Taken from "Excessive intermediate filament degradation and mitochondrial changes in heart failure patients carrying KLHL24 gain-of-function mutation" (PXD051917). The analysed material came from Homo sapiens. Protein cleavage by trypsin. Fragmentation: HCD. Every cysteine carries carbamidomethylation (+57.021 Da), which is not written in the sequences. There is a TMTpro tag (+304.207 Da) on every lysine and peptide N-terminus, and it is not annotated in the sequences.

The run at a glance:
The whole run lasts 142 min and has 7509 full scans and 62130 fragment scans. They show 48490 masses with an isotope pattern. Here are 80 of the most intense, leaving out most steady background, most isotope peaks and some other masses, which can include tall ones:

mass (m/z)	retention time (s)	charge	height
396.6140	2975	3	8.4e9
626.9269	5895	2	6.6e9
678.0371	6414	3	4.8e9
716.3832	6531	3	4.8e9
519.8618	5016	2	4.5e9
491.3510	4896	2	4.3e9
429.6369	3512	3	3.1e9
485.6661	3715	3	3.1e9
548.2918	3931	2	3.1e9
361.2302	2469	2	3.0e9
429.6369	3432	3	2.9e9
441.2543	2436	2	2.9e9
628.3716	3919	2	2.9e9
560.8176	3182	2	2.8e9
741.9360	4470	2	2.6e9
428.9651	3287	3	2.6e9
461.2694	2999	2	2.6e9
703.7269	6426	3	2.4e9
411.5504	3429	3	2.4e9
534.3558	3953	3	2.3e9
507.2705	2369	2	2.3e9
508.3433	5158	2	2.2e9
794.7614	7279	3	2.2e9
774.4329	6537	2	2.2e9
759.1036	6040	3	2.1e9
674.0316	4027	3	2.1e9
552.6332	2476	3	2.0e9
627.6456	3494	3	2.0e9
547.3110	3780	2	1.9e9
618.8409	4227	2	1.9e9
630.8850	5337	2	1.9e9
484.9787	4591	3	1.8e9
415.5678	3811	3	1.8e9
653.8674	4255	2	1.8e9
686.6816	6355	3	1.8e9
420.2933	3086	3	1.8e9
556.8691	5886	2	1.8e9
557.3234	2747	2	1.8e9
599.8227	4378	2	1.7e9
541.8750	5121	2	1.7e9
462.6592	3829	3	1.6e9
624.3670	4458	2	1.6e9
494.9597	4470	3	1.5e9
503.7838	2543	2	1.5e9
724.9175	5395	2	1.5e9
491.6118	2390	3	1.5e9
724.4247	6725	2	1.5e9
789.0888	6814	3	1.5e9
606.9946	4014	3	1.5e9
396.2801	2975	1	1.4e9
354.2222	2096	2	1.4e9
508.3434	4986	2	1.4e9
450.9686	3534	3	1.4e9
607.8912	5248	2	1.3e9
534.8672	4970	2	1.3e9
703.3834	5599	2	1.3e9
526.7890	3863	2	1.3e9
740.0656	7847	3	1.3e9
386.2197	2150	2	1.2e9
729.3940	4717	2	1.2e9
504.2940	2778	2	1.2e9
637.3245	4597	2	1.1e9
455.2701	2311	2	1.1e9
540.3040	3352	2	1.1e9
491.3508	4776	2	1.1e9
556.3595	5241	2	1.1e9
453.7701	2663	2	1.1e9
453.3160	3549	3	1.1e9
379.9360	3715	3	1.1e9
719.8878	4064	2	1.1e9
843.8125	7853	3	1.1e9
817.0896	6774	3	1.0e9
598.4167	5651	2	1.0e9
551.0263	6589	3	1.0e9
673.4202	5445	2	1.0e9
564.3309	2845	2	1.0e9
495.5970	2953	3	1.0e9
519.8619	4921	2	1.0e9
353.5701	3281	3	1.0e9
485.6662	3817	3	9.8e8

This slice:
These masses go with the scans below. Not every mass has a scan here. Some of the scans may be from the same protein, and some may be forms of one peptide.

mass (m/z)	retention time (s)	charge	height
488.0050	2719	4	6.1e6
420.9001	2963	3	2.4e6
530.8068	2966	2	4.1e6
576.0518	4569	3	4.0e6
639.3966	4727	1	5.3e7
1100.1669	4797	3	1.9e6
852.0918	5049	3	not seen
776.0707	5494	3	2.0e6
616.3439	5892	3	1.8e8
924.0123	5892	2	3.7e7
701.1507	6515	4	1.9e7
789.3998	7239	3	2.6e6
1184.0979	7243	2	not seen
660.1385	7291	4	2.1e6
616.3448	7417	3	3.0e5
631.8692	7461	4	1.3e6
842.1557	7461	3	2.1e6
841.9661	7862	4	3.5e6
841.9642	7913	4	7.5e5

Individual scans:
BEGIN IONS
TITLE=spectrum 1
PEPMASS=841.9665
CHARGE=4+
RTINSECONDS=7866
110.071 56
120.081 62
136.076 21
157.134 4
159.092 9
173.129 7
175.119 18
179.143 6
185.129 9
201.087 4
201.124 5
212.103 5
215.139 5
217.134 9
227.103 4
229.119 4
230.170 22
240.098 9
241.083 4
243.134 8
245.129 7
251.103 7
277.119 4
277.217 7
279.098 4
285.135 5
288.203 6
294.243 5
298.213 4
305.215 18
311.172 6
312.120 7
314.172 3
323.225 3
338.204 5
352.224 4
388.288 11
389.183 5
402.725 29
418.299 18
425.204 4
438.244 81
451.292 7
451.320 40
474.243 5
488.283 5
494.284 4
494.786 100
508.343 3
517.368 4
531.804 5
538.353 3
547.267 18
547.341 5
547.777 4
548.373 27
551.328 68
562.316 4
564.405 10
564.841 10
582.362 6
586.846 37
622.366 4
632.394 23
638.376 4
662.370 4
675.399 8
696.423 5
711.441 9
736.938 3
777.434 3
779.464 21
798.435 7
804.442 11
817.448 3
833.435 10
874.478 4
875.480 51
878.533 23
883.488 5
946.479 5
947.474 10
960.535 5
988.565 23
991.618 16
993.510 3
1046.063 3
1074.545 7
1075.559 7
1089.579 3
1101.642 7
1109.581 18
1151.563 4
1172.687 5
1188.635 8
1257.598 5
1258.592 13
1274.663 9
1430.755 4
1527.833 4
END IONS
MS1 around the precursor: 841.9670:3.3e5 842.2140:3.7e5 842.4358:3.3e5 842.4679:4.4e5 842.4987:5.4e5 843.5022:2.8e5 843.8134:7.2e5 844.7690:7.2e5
First choice: LVDFVIHFMEEIDKEISEMK
Reliability: 99%
Source protein: Actin-related protein 2/3 complex subunit 4 (ARPC4, P59998)
Fragment annotation: 451.32 y(1) +K, 582.36 y(2) +M, 798.44 y(4) +SE, 736.94 y(7)²⁺ +KEI, 418.30 b(1) +L, 517.37 b(2) +V, 632.39 b(3) +D, 779.46 b(4) +F, 878.53 b(5) +V, 991.62 b(6) +I, 564.84 b(7)²⁺ +H, 638.38 b(8)²⁺ +F, 110.07 immonium H, 120.08 immonium F, 305.22 intact tag
Likely co-fragmented peptide: IEDGNNFGVSIQEETVAELR, charge 3, m/z 842.10; its peaks: 175.12 y(1), 288.20 y(2), 488.28 y(4), 547.34 b(2), 662.37 b(3), 817.45 y(7), 833.44 b(5), 946.48 y(8), 947.47 b(6), 1074.55 y(9), 1151.56 b(8), 1274.66 y(11), 1430.76 y(13)

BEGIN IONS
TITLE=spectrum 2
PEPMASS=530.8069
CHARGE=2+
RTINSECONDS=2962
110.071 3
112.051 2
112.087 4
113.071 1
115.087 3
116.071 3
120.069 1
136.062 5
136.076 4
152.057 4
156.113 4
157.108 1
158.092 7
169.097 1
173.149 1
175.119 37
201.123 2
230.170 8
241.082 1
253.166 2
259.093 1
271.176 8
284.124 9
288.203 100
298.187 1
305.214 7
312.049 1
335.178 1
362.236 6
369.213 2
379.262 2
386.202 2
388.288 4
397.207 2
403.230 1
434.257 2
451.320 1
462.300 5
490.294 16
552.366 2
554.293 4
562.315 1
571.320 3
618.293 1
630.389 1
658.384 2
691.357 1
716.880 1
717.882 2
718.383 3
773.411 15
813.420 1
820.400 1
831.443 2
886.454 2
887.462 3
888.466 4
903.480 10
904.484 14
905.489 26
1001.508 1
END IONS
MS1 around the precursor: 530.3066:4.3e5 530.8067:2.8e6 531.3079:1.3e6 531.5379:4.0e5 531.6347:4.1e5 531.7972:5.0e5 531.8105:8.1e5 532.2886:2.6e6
First choice: GQPADIR
Reliability: 65%
Source protein: Thymocyte selection-associated high mobility group box protein TOX (TOX, O94900), if the peptide is right
Fragment annotation: 175.12 y(1) +R, 288.20 y(2) +I, 403.23 y(3) +D, 571.32 y(5) +PA, 362.24 b(1) +G, 490.29 b(2) +Q, 658.38 b(4) +PA, 773.41 b(5) +D, 157.11 y(1)-H2O, 158.09 y(1)-NH3, 271.18 y(2)-NH3, 386.20 y(3)-NH3, 554.29 y(5)-NH3, 462.30 a(2), 630.39 a(4), 169.10 int PA, 284.12 int PAD, 397.21 int PADI, 112.09 immonium R-NH3, 305.21 intact tag

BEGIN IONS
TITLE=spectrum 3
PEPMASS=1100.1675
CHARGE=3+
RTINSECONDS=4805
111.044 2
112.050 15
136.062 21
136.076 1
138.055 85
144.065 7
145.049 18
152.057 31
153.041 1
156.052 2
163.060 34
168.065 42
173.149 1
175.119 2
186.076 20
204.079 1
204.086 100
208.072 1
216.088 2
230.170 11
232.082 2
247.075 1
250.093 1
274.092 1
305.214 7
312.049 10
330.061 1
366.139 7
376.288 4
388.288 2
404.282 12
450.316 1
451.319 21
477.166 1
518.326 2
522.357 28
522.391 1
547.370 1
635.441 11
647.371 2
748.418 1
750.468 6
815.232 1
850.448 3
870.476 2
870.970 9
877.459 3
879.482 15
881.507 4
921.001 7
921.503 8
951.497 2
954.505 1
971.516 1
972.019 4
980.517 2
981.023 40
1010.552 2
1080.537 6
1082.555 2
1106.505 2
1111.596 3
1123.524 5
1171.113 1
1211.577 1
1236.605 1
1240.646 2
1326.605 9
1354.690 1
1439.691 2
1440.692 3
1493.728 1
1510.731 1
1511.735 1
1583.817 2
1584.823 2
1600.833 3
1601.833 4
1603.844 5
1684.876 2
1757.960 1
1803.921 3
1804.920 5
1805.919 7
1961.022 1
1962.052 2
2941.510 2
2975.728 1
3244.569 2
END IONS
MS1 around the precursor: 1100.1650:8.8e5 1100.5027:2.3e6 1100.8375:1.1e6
First choice: VN(HexNAc2Hex7)ETEMDIAK
Reliability: 90%
Source protein: Protein CREG1 (CREG1, O75629)
Fragment annotation: 451.32 y(1) +K, 522.36 y(2) +A, 635.44 y(3) +I, 750.47 y(4) +D, 881.51 y(5) +M, 1010.55 y(6) +E, 1111.60 y(7) +T, 1240.65 y(8) +E, 1354.69 y(9) +N, 404.28 b(1) +V, 518.33 b(2) +N, 647.37 b(3) +E, 748.42 b(4) +T, 877.46 b(5) +E, 1123.52 b(7) +MD, 1236.61 b(8) +I, 1106.51 b(7)-NH3, 376.29 a(1), 138.06 HexNAc fragment, 144.07 HexNAc fragment, 168.07 HexNAc-2H2O, 186.08 HexNAc-H2O, 204.09 HexNAc, 366.14 HexHexNAc, 879.48 Y0²⁺, 981.02 Y1²⁺, 1082.56 Y2²⁺, 1757.96 Y0, 1961.02 Y1, 247.08 int MD, 477.17 int TEMD, 305.21 intact tag

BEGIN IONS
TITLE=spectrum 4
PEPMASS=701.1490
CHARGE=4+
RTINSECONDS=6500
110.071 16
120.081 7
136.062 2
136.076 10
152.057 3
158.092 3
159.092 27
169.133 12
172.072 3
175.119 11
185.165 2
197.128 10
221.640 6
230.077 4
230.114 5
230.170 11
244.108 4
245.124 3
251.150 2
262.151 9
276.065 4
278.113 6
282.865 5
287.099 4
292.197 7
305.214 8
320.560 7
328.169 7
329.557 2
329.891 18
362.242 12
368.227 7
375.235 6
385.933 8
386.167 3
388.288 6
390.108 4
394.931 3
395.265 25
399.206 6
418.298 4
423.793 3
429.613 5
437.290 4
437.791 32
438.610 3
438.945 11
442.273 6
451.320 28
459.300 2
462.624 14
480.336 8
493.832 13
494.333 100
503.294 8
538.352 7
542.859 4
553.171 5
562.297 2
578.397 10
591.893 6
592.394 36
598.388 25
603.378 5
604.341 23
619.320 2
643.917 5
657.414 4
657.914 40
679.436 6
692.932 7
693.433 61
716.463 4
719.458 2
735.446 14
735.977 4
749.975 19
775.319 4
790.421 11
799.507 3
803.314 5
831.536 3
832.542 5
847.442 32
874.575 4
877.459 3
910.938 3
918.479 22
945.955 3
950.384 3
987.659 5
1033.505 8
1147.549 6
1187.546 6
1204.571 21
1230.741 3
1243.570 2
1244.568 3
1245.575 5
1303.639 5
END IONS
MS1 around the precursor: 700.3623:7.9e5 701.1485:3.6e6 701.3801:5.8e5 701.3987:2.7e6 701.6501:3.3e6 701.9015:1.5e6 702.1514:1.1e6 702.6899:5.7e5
First choice: HKIPVMALVGNDAGWTQISR
Reliability: 99%
Source protein: 2-hydroxyacyl-CoA lyase 2 (ILVBL, A1L0T0)
Fragment annotation: 175.12 y(1) +R, 262.15 y(2) +S, 375.24 y(3) +I, 503.29 y(4) +Q, 604.34 y(5) +T, 790.42 y(6) +W, 847.44 y(7) +G, 918.48 y(8) +A, 1033.51 y(9) +D, 1147.55 y(10) +N, 1204.57 y(11) +G, 1303.64 y(12) +V, 442.27 b(1) +H, 221.64 b(1)²⁺, 874.58 b(2) +K, 437.79 b(2)²⁺, 292.20 b(2)³⁺, 987.66 b(3) +I, 494.33 b(3)²⁺, 329.89 b(3)³⁺, 542.86 b(4)²⁺ +P, 362.24 b(4)³⁺, 592.39 b(5)²⁺ +V, 395.27 b(5)³⁺, 657.91 b(6)²⁺ +M, 438.95 b(6)³⁺, 693.43 b(7)²⁺ +A, 462.62 b(7)³⁺, 749.98 b(8)²⁺ +L, 799.51 b(9)²⁺ +V, 158.09 y(1)-NH3, 245.12 y(2)-NH3, 1187.55 y(11)-NH3, 169.13 int PV-CO, 172.07 int GN, 197.13 int PV, 230.08 int ND, 230.11 int TQ, 244.11 int GW, 287.10 int GND, 328.17 int PVM, 386.17 int VGND, 399.21 int PVMA, 110.07 immonium H, 159.09 immonium W, 305.21 intact tag

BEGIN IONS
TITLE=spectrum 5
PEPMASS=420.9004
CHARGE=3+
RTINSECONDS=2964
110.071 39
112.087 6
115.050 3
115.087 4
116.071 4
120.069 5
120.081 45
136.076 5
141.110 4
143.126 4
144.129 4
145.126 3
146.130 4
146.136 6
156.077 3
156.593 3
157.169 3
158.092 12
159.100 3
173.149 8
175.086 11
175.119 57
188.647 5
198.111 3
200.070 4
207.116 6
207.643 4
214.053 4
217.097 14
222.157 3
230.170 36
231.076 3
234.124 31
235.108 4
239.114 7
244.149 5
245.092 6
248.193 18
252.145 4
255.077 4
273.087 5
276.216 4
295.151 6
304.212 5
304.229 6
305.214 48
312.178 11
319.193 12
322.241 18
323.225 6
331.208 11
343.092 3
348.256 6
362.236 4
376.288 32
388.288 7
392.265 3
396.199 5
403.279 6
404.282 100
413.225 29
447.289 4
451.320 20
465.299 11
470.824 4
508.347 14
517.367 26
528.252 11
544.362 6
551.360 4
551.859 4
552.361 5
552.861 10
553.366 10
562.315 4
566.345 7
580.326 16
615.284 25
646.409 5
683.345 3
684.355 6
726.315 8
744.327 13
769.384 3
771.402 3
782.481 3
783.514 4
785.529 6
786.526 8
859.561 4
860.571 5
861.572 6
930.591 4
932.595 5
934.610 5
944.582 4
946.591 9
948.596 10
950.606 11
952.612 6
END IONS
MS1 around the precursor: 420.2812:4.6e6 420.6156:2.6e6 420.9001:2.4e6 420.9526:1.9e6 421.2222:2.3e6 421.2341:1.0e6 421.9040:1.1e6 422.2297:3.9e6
First choice: VIESDTHR
Reliability: 99%
Source protein: Neugrin (NGRN, Q9NPE2)
Fragment annotation: 175.12 y(1) +R, 312.18 y(2) +H, 156.59 y(2)²⁺, 413.23 y(3) +T, 207.12 y(3)²⁺, 528.25 y(4) +D, 615.28 y(5) +S, 744.33 y(6) +E, 404.28 b(1) +V, 517.37 b(2) +I, 646.41 b(3) +E, 158.09 y(1)-NH3, 295.15 y(2)-NH3, 396.20 y(3)-NH3, 198.11 y(3)-H2O²⁺, 726.32 y(6)-H2O, 376.29 a(1), 110.07 immonium H, 112.09 immonium R-NH3, 305.21 intact tag

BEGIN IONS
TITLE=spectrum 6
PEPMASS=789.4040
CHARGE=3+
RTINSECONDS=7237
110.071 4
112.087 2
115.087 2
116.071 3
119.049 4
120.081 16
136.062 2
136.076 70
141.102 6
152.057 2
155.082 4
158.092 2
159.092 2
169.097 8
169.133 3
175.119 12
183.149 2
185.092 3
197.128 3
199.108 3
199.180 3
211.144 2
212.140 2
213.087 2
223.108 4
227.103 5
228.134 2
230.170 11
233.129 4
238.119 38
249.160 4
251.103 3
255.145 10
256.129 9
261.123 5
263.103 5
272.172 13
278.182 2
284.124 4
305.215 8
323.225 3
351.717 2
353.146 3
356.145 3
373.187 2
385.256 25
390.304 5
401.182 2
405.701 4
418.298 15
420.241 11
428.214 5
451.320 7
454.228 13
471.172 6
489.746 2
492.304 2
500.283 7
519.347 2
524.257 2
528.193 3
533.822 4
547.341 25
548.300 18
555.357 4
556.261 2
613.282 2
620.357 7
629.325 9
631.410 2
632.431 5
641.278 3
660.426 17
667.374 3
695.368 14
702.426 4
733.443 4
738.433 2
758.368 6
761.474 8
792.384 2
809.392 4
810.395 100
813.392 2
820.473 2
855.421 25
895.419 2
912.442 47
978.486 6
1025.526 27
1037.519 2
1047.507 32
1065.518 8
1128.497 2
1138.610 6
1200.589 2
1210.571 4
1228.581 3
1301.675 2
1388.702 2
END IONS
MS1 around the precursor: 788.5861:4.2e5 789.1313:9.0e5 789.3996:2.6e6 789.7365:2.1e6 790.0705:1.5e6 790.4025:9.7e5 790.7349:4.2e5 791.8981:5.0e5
First choice: DQFDPASYIIGPEEDLPR
Reliability: 90%
Source protein: GATA zinc finger domain-containing protein 1 (GATAD1, Q8WUU5)
Fragment annotation: 175.12 y(1) +R, 272.17 y(2) +P, 385.26 y(3) +L, 500.28 y(4) +D, 629.33 y(5) +E, 758.37 y(6) +E, 855.42 y(7) +P, 428.21 y(7)²⁺, 912.44 y(8) +G, 1025.53 y(9) +I, 1138.61 y(10) +I, 1301.68 y(11) +Y, 1388.70 y(12) +S, 420.24 b(1) +D, 548.30 b(2) +Q, 695.37 b(3) +F, 810.40 b(4) +D, 978.49 b(6) +PA, 1065.52 b(7) +S, 1228.58 b(8) +Y, 158.09 y(1)-NH3, 255.15 y(2)-NH3, 895.42 y(8)-NH3, 792.38 b(4)-H2O, 1047.51 b(7)-H2O, 1210.57 b(8)-H2O, 667.37 a(3), 1037.52 a(7), 1200.59 a(8), 141.10 int PA-CO, 155.08 int GP, 169.10 int PA, 183.15 int LP-CO, 185.09 int DP-CO, 199.11 int PE-CO, 211.14 int LP, 213.09 int DP, 223.11 int SY-CO, 227.10 int PE, 238.12 int PAS-H2O, 251.10 int SY, 256.13 int PAS, 263.10 int FD, 284.12 int DPA, 356.15 int PEE, 471.17 int PEED, 112.09 immonium R-NH3, 120.08 immonium F, 136.08 immonium Y, 305.22 intact tag
Likely co-fragmented peptide: TVDLSGQAYDEAYAEFQR, charge 3, m/z 789.72; its peaks: 620.36 b(3), 733.44 b(4), 813.39 y(6), 820.47 b(5), 1128.50 y(9)

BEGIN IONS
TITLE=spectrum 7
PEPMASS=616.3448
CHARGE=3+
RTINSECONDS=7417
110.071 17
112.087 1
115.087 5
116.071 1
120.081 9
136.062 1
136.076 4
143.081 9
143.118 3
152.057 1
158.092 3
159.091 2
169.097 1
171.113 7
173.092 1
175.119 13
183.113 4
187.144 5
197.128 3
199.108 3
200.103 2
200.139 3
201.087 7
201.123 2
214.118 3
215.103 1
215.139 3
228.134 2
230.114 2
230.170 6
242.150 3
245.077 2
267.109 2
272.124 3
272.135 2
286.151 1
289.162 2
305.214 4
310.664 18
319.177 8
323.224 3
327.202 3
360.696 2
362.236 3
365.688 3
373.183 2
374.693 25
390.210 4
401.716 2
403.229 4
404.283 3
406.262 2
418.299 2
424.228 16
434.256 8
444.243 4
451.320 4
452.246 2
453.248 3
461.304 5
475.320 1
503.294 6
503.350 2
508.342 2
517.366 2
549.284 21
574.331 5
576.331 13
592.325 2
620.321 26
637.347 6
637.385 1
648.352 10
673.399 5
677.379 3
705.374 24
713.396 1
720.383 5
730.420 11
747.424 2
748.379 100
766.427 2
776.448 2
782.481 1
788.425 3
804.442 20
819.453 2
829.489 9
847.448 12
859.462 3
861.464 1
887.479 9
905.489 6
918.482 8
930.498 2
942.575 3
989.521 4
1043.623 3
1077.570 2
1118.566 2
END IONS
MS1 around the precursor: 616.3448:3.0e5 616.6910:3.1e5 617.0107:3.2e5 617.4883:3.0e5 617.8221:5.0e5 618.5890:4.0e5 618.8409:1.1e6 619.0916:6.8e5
First choice: EVDVGLAADVGTLQR
Reliability: 90%
Source protein: Delta(3,5)-Delta(2,4)-dienoyl-CoA isomerase, mitochondrial (ECH1, Q13011)
Fragment annotation: 175.12 y(1) +R, 574.33 y(5), 673.40 y(6) +V, 788.43 y(7) +D, 859.46 y(8) +A, 930.50 y(9) +A, 434.26 b(1) +E, 648.35 b(3) +VD, 747.42 b(4) +V, 804.44 b(5) +G, 158.09 y(1)-NH3, 286.15 y(2)-NH3, 406.26 a(1), 776.45 a(5), 112.09 immonium R-NH3, 305.21 intact tag
Likely co-fragmented peptide: GVDEVTIVNILTNR, charge 3, m/z 616.36; its peaks: 289.16 y(2), 390.21 y(3), 461.30 b(2), 503.29 y(4), 576.33 b(3), 705.37 b(4), 730.42 y(6), 829.49 y(7), 905.49 b(6), 942.58 y(8), 1043.62 y(9)

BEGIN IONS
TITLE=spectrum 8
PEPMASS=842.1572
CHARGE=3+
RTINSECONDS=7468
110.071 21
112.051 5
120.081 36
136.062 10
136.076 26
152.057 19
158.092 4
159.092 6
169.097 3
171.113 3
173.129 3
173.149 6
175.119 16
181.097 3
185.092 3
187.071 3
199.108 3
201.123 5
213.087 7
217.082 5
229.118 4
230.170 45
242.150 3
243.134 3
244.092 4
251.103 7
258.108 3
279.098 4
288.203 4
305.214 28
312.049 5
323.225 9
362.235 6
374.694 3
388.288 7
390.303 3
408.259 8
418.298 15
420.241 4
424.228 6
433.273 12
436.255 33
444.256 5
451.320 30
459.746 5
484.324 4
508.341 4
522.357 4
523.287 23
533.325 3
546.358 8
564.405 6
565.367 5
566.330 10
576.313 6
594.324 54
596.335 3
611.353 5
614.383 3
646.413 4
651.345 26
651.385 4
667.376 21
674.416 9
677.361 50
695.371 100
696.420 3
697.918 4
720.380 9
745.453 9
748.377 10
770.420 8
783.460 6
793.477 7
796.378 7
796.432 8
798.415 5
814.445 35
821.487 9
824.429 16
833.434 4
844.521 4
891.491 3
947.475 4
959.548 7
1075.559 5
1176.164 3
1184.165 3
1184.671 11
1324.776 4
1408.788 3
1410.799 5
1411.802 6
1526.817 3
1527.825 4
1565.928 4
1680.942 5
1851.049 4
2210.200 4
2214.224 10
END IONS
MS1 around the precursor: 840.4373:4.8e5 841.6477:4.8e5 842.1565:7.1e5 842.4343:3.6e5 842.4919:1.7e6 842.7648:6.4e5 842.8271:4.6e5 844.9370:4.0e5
First choice: GALQAVDQLSLFRPLCK
Reliability: 99%
Source protein: 2-hydroxyacyl-CoA lyase 2 (ILVBL, A1L0T0)
Fragment annotation: 451.32 y(1) +K, 611.35 y(2) +C, 821.49 y(4) +PL, 1324.78 y(8), 1565.93 y(10) +QL, 783.46 y(10)²⁺, 1680.94 y(11) +D, 1851.05 y(13) +AV, 362.24 b(1) +G, 433.27 b(2) +A, 546.36 b(3) +L, 674.42 b(4) +Q, 745.45 b(5) +A, 844.52 b(6) +V, 959.55 b(7) +D, 594.32 y(2)-NH3, 120.08 immonium F, 305.21 intact tag

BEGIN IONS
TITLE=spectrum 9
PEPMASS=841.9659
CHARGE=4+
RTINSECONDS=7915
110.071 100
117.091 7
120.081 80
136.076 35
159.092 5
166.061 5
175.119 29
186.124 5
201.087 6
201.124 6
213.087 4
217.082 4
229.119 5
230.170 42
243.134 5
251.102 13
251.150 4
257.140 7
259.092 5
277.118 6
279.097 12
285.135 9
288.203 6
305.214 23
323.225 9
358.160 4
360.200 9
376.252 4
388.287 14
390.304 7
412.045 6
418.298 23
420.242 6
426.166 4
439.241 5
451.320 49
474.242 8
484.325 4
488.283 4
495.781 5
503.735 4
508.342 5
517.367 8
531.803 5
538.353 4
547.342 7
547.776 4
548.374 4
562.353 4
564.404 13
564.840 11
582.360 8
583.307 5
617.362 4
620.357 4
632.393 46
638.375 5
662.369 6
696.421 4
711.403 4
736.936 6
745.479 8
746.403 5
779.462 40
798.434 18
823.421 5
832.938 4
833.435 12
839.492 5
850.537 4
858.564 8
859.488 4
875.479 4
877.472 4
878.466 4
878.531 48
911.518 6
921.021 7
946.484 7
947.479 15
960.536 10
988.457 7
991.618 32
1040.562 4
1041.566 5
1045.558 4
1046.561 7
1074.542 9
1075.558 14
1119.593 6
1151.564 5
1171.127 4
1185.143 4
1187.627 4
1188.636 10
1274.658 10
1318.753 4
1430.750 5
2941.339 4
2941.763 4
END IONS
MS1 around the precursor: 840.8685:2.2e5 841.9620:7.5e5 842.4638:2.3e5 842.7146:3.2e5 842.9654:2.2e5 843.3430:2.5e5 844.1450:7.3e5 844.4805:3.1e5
The same precursor as scan 1. Shared peaks include that scan's b(5), b(6), b(7)²⁺, b(8)²⁺, y(1), y(2), y(4) and y(7)²⁺.
First choice: LVDFVIHFMEEIDKEISEMK
Reliability: 99%
Source protein: Actin-related protein 2/3 complex subunit 4 (ARPC4, P59998)
Fragment annotation: 451.32 y(1) +K, 582.36 y(2) +M, 711.40 y(3) +E, 798.43 y(4) +S, 911.52 y(5) +I, 1040.56 y(6) +E, 736.94 y(7)²⁺ +K, 1045.56 y(12)²⁺, 1187.63 y(14)²⁺ +HF, 418.30 b(1) +L, 517.37 b(2) +V, 632.39 b(3) +D, 779.46 b(4) +F, 878.53 b(5) +V, 991.62 b(6) +I, 564.84 b(7)²⁺ +H, 638.38 b(8)²⁺ +F, 832.94 b(11)²⁺ +MEE, 390.30 a(1), 850.54 a(5), 201.12 int IS, 217.08 int SE, 229.12 int ID, 243.13 int EI, 251.15 int IH, 257.14 int HF-CO, 259.09 int EE, 285.14 int HF, 358.16 int EID, 562.35 int KE, 110.07 immonium H, 120.08 immonium F, 305.21 intact tag, 1041.57 y(6) 13C

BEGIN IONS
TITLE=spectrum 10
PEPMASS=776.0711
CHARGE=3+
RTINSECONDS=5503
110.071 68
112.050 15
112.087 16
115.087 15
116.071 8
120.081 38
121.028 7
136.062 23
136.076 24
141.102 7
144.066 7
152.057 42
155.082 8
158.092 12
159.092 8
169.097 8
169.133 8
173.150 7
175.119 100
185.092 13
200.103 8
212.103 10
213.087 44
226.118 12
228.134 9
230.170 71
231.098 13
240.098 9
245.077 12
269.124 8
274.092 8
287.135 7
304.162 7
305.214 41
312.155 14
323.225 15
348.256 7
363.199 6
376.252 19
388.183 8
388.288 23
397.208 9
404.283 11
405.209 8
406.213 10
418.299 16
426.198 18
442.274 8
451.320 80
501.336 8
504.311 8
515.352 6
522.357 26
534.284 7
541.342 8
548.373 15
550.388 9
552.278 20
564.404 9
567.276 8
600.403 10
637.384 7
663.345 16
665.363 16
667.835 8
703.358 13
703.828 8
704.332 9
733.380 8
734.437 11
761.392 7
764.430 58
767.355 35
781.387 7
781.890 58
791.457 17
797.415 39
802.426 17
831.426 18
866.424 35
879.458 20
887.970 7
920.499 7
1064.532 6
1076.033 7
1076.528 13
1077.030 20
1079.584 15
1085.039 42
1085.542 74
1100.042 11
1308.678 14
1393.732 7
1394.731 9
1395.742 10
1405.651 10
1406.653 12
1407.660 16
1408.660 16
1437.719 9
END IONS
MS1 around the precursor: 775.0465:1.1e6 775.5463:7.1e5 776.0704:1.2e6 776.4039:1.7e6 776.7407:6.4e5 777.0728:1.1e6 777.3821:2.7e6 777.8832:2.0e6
First choice: AQNDRETQSLDVIFTER
Reliability: 99%
Source protein: Intraflagellar transport protein 74 homolog (IFT74, Q96LB3)
Fragment annotation: 175.12 y(1) +R, 304.16 y(2) +E, 405.21 y(3) +T, 552.28 y(4) +F, 665.36 y(5) +I, 764.43 y(6) +V, 879.46 y(7) +D, 1308.68 y(11), 1437.72 y(12) +E, 797.42 y(13)²⁺ +R, 376.25 b(1) +A, 504.31 b(2) +Q, 733.38 b(4) +ND, 667.84 b(9)²⁺, 781.89 b(11)²⁺ +LD, 831.43 b(12)²⁺ +V, 887.97 b(13)²⁺ +I, 158.09 y(1)-NH3, 287.14 y(2)-NH3, 388.18 y(3)-NH3, 348.26 a(1), 112.09 immonium R-NH3, 120.08 immonium F, 305.21 intact tag

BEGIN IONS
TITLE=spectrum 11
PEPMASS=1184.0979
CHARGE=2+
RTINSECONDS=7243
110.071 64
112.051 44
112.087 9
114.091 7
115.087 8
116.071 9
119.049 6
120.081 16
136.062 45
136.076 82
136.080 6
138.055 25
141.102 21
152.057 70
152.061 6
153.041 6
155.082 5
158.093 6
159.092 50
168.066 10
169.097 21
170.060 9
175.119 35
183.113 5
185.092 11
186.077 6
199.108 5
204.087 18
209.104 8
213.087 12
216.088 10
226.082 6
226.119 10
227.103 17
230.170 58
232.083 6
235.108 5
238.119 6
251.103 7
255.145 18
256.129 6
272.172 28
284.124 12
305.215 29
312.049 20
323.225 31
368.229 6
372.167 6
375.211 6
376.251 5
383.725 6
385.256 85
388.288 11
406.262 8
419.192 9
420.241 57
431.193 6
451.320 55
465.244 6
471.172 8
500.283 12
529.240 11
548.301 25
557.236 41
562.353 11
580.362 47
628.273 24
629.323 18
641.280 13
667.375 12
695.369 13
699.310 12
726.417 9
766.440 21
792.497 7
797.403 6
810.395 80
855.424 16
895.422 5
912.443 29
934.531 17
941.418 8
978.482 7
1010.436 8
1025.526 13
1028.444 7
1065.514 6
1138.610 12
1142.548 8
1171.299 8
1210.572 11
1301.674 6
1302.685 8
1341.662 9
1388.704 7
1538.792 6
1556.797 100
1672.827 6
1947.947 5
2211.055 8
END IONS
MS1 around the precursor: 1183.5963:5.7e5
First choice: DQFDPASYIIGPEEDLPR picked at isotope +1
Reliability: 99%
Source protein: GATA zinc finger domain-containing protein 1 (GATAD1, Q8WUU5)
Fragment annotation: 175.12 y(1) +R, 272.17 y(2) +P, 385.26 y(3) +L, 500.28 y(4) +D, 629.32 y(5) +E, 855.42 y(7) +PE, 912.44 y(8) +G, 1025.53 y(9) +I, 1138.61 y(10) +I, 1301.67 y(11) +Y, 1388.70 y(12) +S, 1556.80 y(14) +PA, 420.24 b(1) +D, 548.30 b(2) +Q, 695.37 b(3) +F, 810.40 b(4) +D, 978.48 b(6) +PA, 1065.51 b(7) +S, 1341.66 b(9) +YI, 158.09 y(1)-NH3, 255.15 y(2)-NH3, 368.23 y(3)-NH3, 895.42 y(8)-NH3, 1538.79 y(14)-H2O, 1210.57 b(8)-H2O, 667.38 a(3), 238.12 int PAS-H2O, 256.13 int PAS, 284.12 int DPA, 419.19 int PASY, 431.19 int FDPA, 471.17 int PEED, 112.09 immonium R-NH3, 120.08 immonium F, 136.08 immonium Y, 305.22 intact tag, 1302.69 y(11) 13C

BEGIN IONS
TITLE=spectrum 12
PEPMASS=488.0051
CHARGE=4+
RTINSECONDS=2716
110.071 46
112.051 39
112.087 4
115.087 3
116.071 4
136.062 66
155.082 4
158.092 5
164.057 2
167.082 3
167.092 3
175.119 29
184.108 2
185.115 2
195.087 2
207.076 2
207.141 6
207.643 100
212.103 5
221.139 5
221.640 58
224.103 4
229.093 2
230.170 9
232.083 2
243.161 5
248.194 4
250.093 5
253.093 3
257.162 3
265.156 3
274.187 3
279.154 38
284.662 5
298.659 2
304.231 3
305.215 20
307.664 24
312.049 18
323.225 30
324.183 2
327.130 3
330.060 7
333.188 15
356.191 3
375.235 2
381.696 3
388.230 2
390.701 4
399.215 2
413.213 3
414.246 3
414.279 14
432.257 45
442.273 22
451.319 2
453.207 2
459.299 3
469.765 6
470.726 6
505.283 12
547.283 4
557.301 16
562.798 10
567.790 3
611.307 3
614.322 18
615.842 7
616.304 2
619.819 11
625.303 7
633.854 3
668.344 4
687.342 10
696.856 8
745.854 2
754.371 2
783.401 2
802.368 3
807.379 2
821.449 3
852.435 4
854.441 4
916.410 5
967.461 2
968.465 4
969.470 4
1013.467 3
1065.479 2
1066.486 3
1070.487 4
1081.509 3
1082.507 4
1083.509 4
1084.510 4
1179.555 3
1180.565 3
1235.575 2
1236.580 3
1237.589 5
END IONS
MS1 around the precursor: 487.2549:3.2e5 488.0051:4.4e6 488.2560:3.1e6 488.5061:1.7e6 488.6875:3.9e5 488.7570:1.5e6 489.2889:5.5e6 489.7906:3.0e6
First choice: no confident match

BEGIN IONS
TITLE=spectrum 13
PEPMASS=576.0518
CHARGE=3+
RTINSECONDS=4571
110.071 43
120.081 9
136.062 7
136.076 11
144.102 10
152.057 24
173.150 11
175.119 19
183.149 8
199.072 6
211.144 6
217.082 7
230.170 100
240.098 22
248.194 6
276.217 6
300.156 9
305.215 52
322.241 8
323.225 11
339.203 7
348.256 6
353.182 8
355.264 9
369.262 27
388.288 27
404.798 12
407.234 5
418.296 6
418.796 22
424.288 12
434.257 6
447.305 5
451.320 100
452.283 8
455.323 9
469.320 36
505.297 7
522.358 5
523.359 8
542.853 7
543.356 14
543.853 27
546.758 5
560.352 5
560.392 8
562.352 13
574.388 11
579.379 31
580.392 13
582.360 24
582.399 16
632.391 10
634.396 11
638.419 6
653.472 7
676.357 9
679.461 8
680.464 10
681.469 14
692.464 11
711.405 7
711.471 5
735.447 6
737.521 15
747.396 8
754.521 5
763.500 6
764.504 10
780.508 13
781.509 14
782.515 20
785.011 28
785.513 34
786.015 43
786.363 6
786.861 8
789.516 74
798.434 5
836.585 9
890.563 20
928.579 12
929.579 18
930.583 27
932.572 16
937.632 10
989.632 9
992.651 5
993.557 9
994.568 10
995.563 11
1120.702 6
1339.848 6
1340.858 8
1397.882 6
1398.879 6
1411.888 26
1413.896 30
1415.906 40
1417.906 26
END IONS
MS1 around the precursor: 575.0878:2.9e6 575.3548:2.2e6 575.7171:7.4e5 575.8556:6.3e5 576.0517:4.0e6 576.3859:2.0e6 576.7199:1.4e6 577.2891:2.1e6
First choice: KVTPLQK
Reliability: 99%
Source protein: FAST kinase domain-containing protein 4 (TBRG4, Q969Z0)
Fragment annotation: 451.32 y(1) +K, 579.38 y(2) +Q, 692.46 y(3) +L, 789.52 y(4) +P, 890.56 y(5) +T, 989.63 y(6) +V, 737.52 b(1) +K, 369.26 b(1)²⁺, 836.59 b(2) +V, 418.80 b(2)²⁺, 937.63 b(3) +T, 469.32 b(3)²⁺, 574.39 b(5)²⁺ +PL, 638.42 b(6)²⁺ +Q, 562.35 y(2)-NH3, 339.20 int PLQ, 305.22 intact tag

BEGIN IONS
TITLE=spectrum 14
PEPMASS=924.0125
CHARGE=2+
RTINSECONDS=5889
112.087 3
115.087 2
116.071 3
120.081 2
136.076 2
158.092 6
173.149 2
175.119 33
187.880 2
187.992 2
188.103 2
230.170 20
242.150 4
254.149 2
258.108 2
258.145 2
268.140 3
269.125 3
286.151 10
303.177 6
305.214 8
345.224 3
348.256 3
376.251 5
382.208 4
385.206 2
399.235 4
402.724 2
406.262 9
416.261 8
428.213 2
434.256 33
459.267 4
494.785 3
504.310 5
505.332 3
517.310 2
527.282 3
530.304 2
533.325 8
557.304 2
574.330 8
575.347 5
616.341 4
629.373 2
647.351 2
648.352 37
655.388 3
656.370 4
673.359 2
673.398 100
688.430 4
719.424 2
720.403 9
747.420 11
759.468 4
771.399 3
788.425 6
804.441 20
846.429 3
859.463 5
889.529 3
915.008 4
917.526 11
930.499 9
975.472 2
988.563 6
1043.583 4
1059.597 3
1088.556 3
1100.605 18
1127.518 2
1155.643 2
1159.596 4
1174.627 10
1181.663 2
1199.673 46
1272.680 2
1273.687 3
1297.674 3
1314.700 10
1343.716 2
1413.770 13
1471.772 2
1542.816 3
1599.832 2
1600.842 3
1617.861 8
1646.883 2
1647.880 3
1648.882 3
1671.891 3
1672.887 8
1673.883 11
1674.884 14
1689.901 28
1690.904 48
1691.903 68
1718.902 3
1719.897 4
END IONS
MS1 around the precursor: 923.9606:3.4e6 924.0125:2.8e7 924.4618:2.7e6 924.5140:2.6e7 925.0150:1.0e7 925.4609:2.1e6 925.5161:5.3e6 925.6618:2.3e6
Same neutral mass as scan 7, at another charge, but 25 min earlier. The peaks in common include that scan's b(4), b(5), y(1), y(5), y(6), y(7), y(8) and y(9).
First choice: EVDVGLAADVGTLQR
Reliability: 99%
Source protein: Delta(3,5)-Delta(2,4)-dienoyl-CoA isomerase, mitochondrial (ECH1, Q13011)
Fragment annotation: 175.12 y(1) +R, 303.18 y(2) +Q, 416.26 y(3) +L, 517.31 y(4) +T, 574.33 y(5) +G, 673.40 y(6) +V, 788.43 y(7) +D, 859.46 y(8) +A, 930.50 y(9) +A, 1043.58 y(10) +L, 1100.61 y(11) +G, 1199.67 y(12) +V, 1314.70 y(13) +D, 1413.77 y(14) +V, 434.26 b(1) +E, 533.33 b(2) +V, 648.35 b(3) +D, 747.42 b(4) +V, 804.44 b(5) +G, 917.53 b(6) +L, 988.56 b(7) +A, 1059.60 b(8) +A, 1174.63 b(9) +D, 1273.69 b(10) +V, 158.09 y(1)-NH3, 286.15 y(2)-NH3, 399.24 y(3)-NH3, 557.30 y(5)-NH3, 655.39 y(6)-H2O, 656.37 y(6)-NH3, 771.40 y(7)-NH3, 1181.66 y(12)-H2O, 1297.67 y(13)-NH3, 406.26 a(1), 505.33 a(2), 719.42 a(4), 889.53 a(6), 915.01 prec-H2O²⁺, 242.15 int LQ, 258.11 int AAD, 258.15 int VGT, 385.21 int DVGL, 112.09 immonium R-NH3, 305.21 intact tag

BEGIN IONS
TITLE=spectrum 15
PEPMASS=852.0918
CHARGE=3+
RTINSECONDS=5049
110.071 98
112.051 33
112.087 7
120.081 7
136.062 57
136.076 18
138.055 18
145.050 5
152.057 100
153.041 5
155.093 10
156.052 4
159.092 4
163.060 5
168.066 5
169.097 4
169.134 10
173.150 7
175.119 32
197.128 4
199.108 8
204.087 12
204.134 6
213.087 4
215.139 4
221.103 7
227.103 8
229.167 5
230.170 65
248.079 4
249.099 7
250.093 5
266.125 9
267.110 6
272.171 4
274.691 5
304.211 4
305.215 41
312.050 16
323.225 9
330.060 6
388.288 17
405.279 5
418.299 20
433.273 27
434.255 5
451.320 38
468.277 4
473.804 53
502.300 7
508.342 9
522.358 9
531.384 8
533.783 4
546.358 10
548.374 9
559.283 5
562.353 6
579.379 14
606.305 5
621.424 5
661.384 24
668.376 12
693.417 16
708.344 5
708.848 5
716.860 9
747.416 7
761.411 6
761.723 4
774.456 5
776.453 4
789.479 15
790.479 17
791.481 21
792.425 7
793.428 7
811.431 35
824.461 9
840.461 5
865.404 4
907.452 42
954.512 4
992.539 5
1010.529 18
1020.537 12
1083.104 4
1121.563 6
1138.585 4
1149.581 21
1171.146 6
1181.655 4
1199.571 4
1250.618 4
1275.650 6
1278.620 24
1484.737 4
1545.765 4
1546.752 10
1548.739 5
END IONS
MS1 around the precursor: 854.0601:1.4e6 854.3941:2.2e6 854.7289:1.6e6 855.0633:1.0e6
First choice: QLDMDLEEHQGEMNQK picked at isotope +1
Reliability: 99%
Source protein: Intraflagellar transport protein 74 homolog (IFT74, Q96LB3)
Fragment annotation: 451.32 y(1) +K, 579.38 y(2) +Q, 693.42 y(3) +N, 824.46 y(4) +M, 1010.53 y(6) +GE, 1138.59 y(7) +Q, 1275.65 y(8) +H, 433.27 b(1) +Q, 546.36 b(2) +L, 661.38 b(3) +D, 792.43 b(4) +M, 907.45 b(5) +D, 1020.54 b(6) +L, 1149.58 b(7) +E, 1278.62 b(8) +E, 708.34 b(9)²⁺ +H, 865.40 b(12)²⁺ +QGE, 562.35 y(2)-NH3, 1121.56 y(7)-NH3, 405.28 a(1), 992.54 a(6), 1250.62 a(8), 110.07 immonium H, 305.22 intact tag, 708.85 b(9)²⁺ 13C, 793.43 b(4) 13C

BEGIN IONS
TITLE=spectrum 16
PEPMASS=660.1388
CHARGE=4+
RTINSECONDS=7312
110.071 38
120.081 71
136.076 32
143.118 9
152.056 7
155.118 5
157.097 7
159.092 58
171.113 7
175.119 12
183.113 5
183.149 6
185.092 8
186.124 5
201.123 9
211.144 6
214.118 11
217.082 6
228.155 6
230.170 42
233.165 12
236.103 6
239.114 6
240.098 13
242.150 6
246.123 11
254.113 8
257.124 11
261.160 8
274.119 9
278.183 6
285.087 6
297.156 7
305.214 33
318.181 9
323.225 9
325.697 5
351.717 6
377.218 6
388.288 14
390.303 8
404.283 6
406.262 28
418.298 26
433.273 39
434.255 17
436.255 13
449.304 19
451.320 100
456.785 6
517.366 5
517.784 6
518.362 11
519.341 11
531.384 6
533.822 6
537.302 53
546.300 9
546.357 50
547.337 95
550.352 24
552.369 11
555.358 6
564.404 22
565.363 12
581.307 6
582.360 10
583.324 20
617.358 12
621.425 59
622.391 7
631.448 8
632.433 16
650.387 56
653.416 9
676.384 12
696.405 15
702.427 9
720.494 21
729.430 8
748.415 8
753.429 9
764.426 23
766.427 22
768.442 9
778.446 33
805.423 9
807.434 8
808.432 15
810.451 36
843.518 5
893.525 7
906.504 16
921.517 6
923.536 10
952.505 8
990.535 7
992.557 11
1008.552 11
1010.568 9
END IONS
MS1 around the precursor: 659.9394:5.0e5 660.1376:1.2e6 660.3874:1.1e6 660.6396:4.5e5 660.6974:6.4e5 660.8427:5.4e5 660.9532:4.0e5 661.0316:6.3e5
First choice: TMIQQQGGSIVNVGSIVGLK
Reliability: 90%
Source protein: 3-oxoacyl-[acyl-carrier-protein] reductase (CBR4, Q8N4T8)
Fragment annotation: 451.32 y(1) +K, 564.40 y(2) +L, 621.43 y(3) +G, 720.49 y(4) +V, 406.26 b(1) +T, 537.30 b(2) +M, 650.39 b(3) +I, 778.45 b(4) +Q, 906.50 b(5) +Q, 622.39 a(3), 305.21 intact tag

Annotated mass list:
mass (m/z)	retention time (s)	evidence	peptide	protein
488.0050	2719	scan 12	unknown	-
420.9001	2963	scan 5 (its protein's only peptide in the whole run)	VIESDTHR	NGRN (rests on one peptide)
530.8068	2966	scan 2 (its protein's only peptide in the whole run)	GQPADIR (uncertain)	TOX, if the peptide is right (rests on one peptide)
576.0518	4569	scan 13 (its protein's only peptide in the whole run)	KVTPLQK	TBRG4 (rests on one peptide)
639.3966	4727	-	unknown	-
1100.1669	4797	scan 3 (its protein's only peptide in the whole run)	VN(HexNAc2Hex7)ETEMDIAK	CREG1 (rests on one peptide)
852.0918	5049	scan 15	QLDMDLEEHQGEMNQK picked at isotope +1	IFT74
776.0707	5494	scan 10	AQNDRETQSLDVIFTER	IFT74
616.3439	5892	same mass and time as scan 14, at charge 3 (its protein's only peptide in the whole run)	EVDVGLAADVGTLQR	ECH1 (rests on one peptide)
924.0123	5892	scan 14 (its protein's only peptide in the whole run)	EVDVGLAADVGTLQR	ECH1 (rests on one peptide)
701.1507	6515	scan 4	HKIPVMALVGNDAGWTQISR	ILVBL
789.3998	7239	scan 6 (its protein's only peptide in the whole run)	DQFDPASYIIGPEEDLPR	GATAD1 (rests on one peptide)
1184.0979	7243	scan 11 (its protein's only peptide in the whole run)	DQFDPASYIIGPEEDLPR picked at isotope +1	GATAD1 (rests on one peptide)
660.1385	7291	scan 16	TMIQQQGGSIVNVGSIVGLK	CBR4
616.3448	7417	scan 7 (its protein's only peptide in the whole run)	EVDVGLAADVGTLQR	ECH1 (rests on one peptide)
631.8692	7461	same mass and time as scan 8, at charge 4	GALQAVDQLSLFRPLCK	ILVBL
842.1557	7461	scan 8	GALQAVDQLSLFRPLCK	ILVBL
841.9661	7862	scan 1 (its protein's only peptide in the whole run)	LVDFVIHFMEEIDKEISEMK	ARPC4 (rests on one peptide)
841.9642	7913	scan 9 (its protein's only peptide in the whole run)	LVDFVIHFMEEIDKEISEMK	ARPC4 (rests on one peptide)

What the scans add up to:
- Scans 4 and 8: 2 peptides of 2-hydroxyacyl-CoA lyase 2 (ILVBL, A1L0T0). These scans cover residues 158-174 and 537-556 of its 632 residues.
- Scans 10 and 15: 2 peptides of Intraflagellar transport protein 74 homolog (IFT74, Q96LB3). These scans cover residues 178-194 and 342-357 of its 600 residues.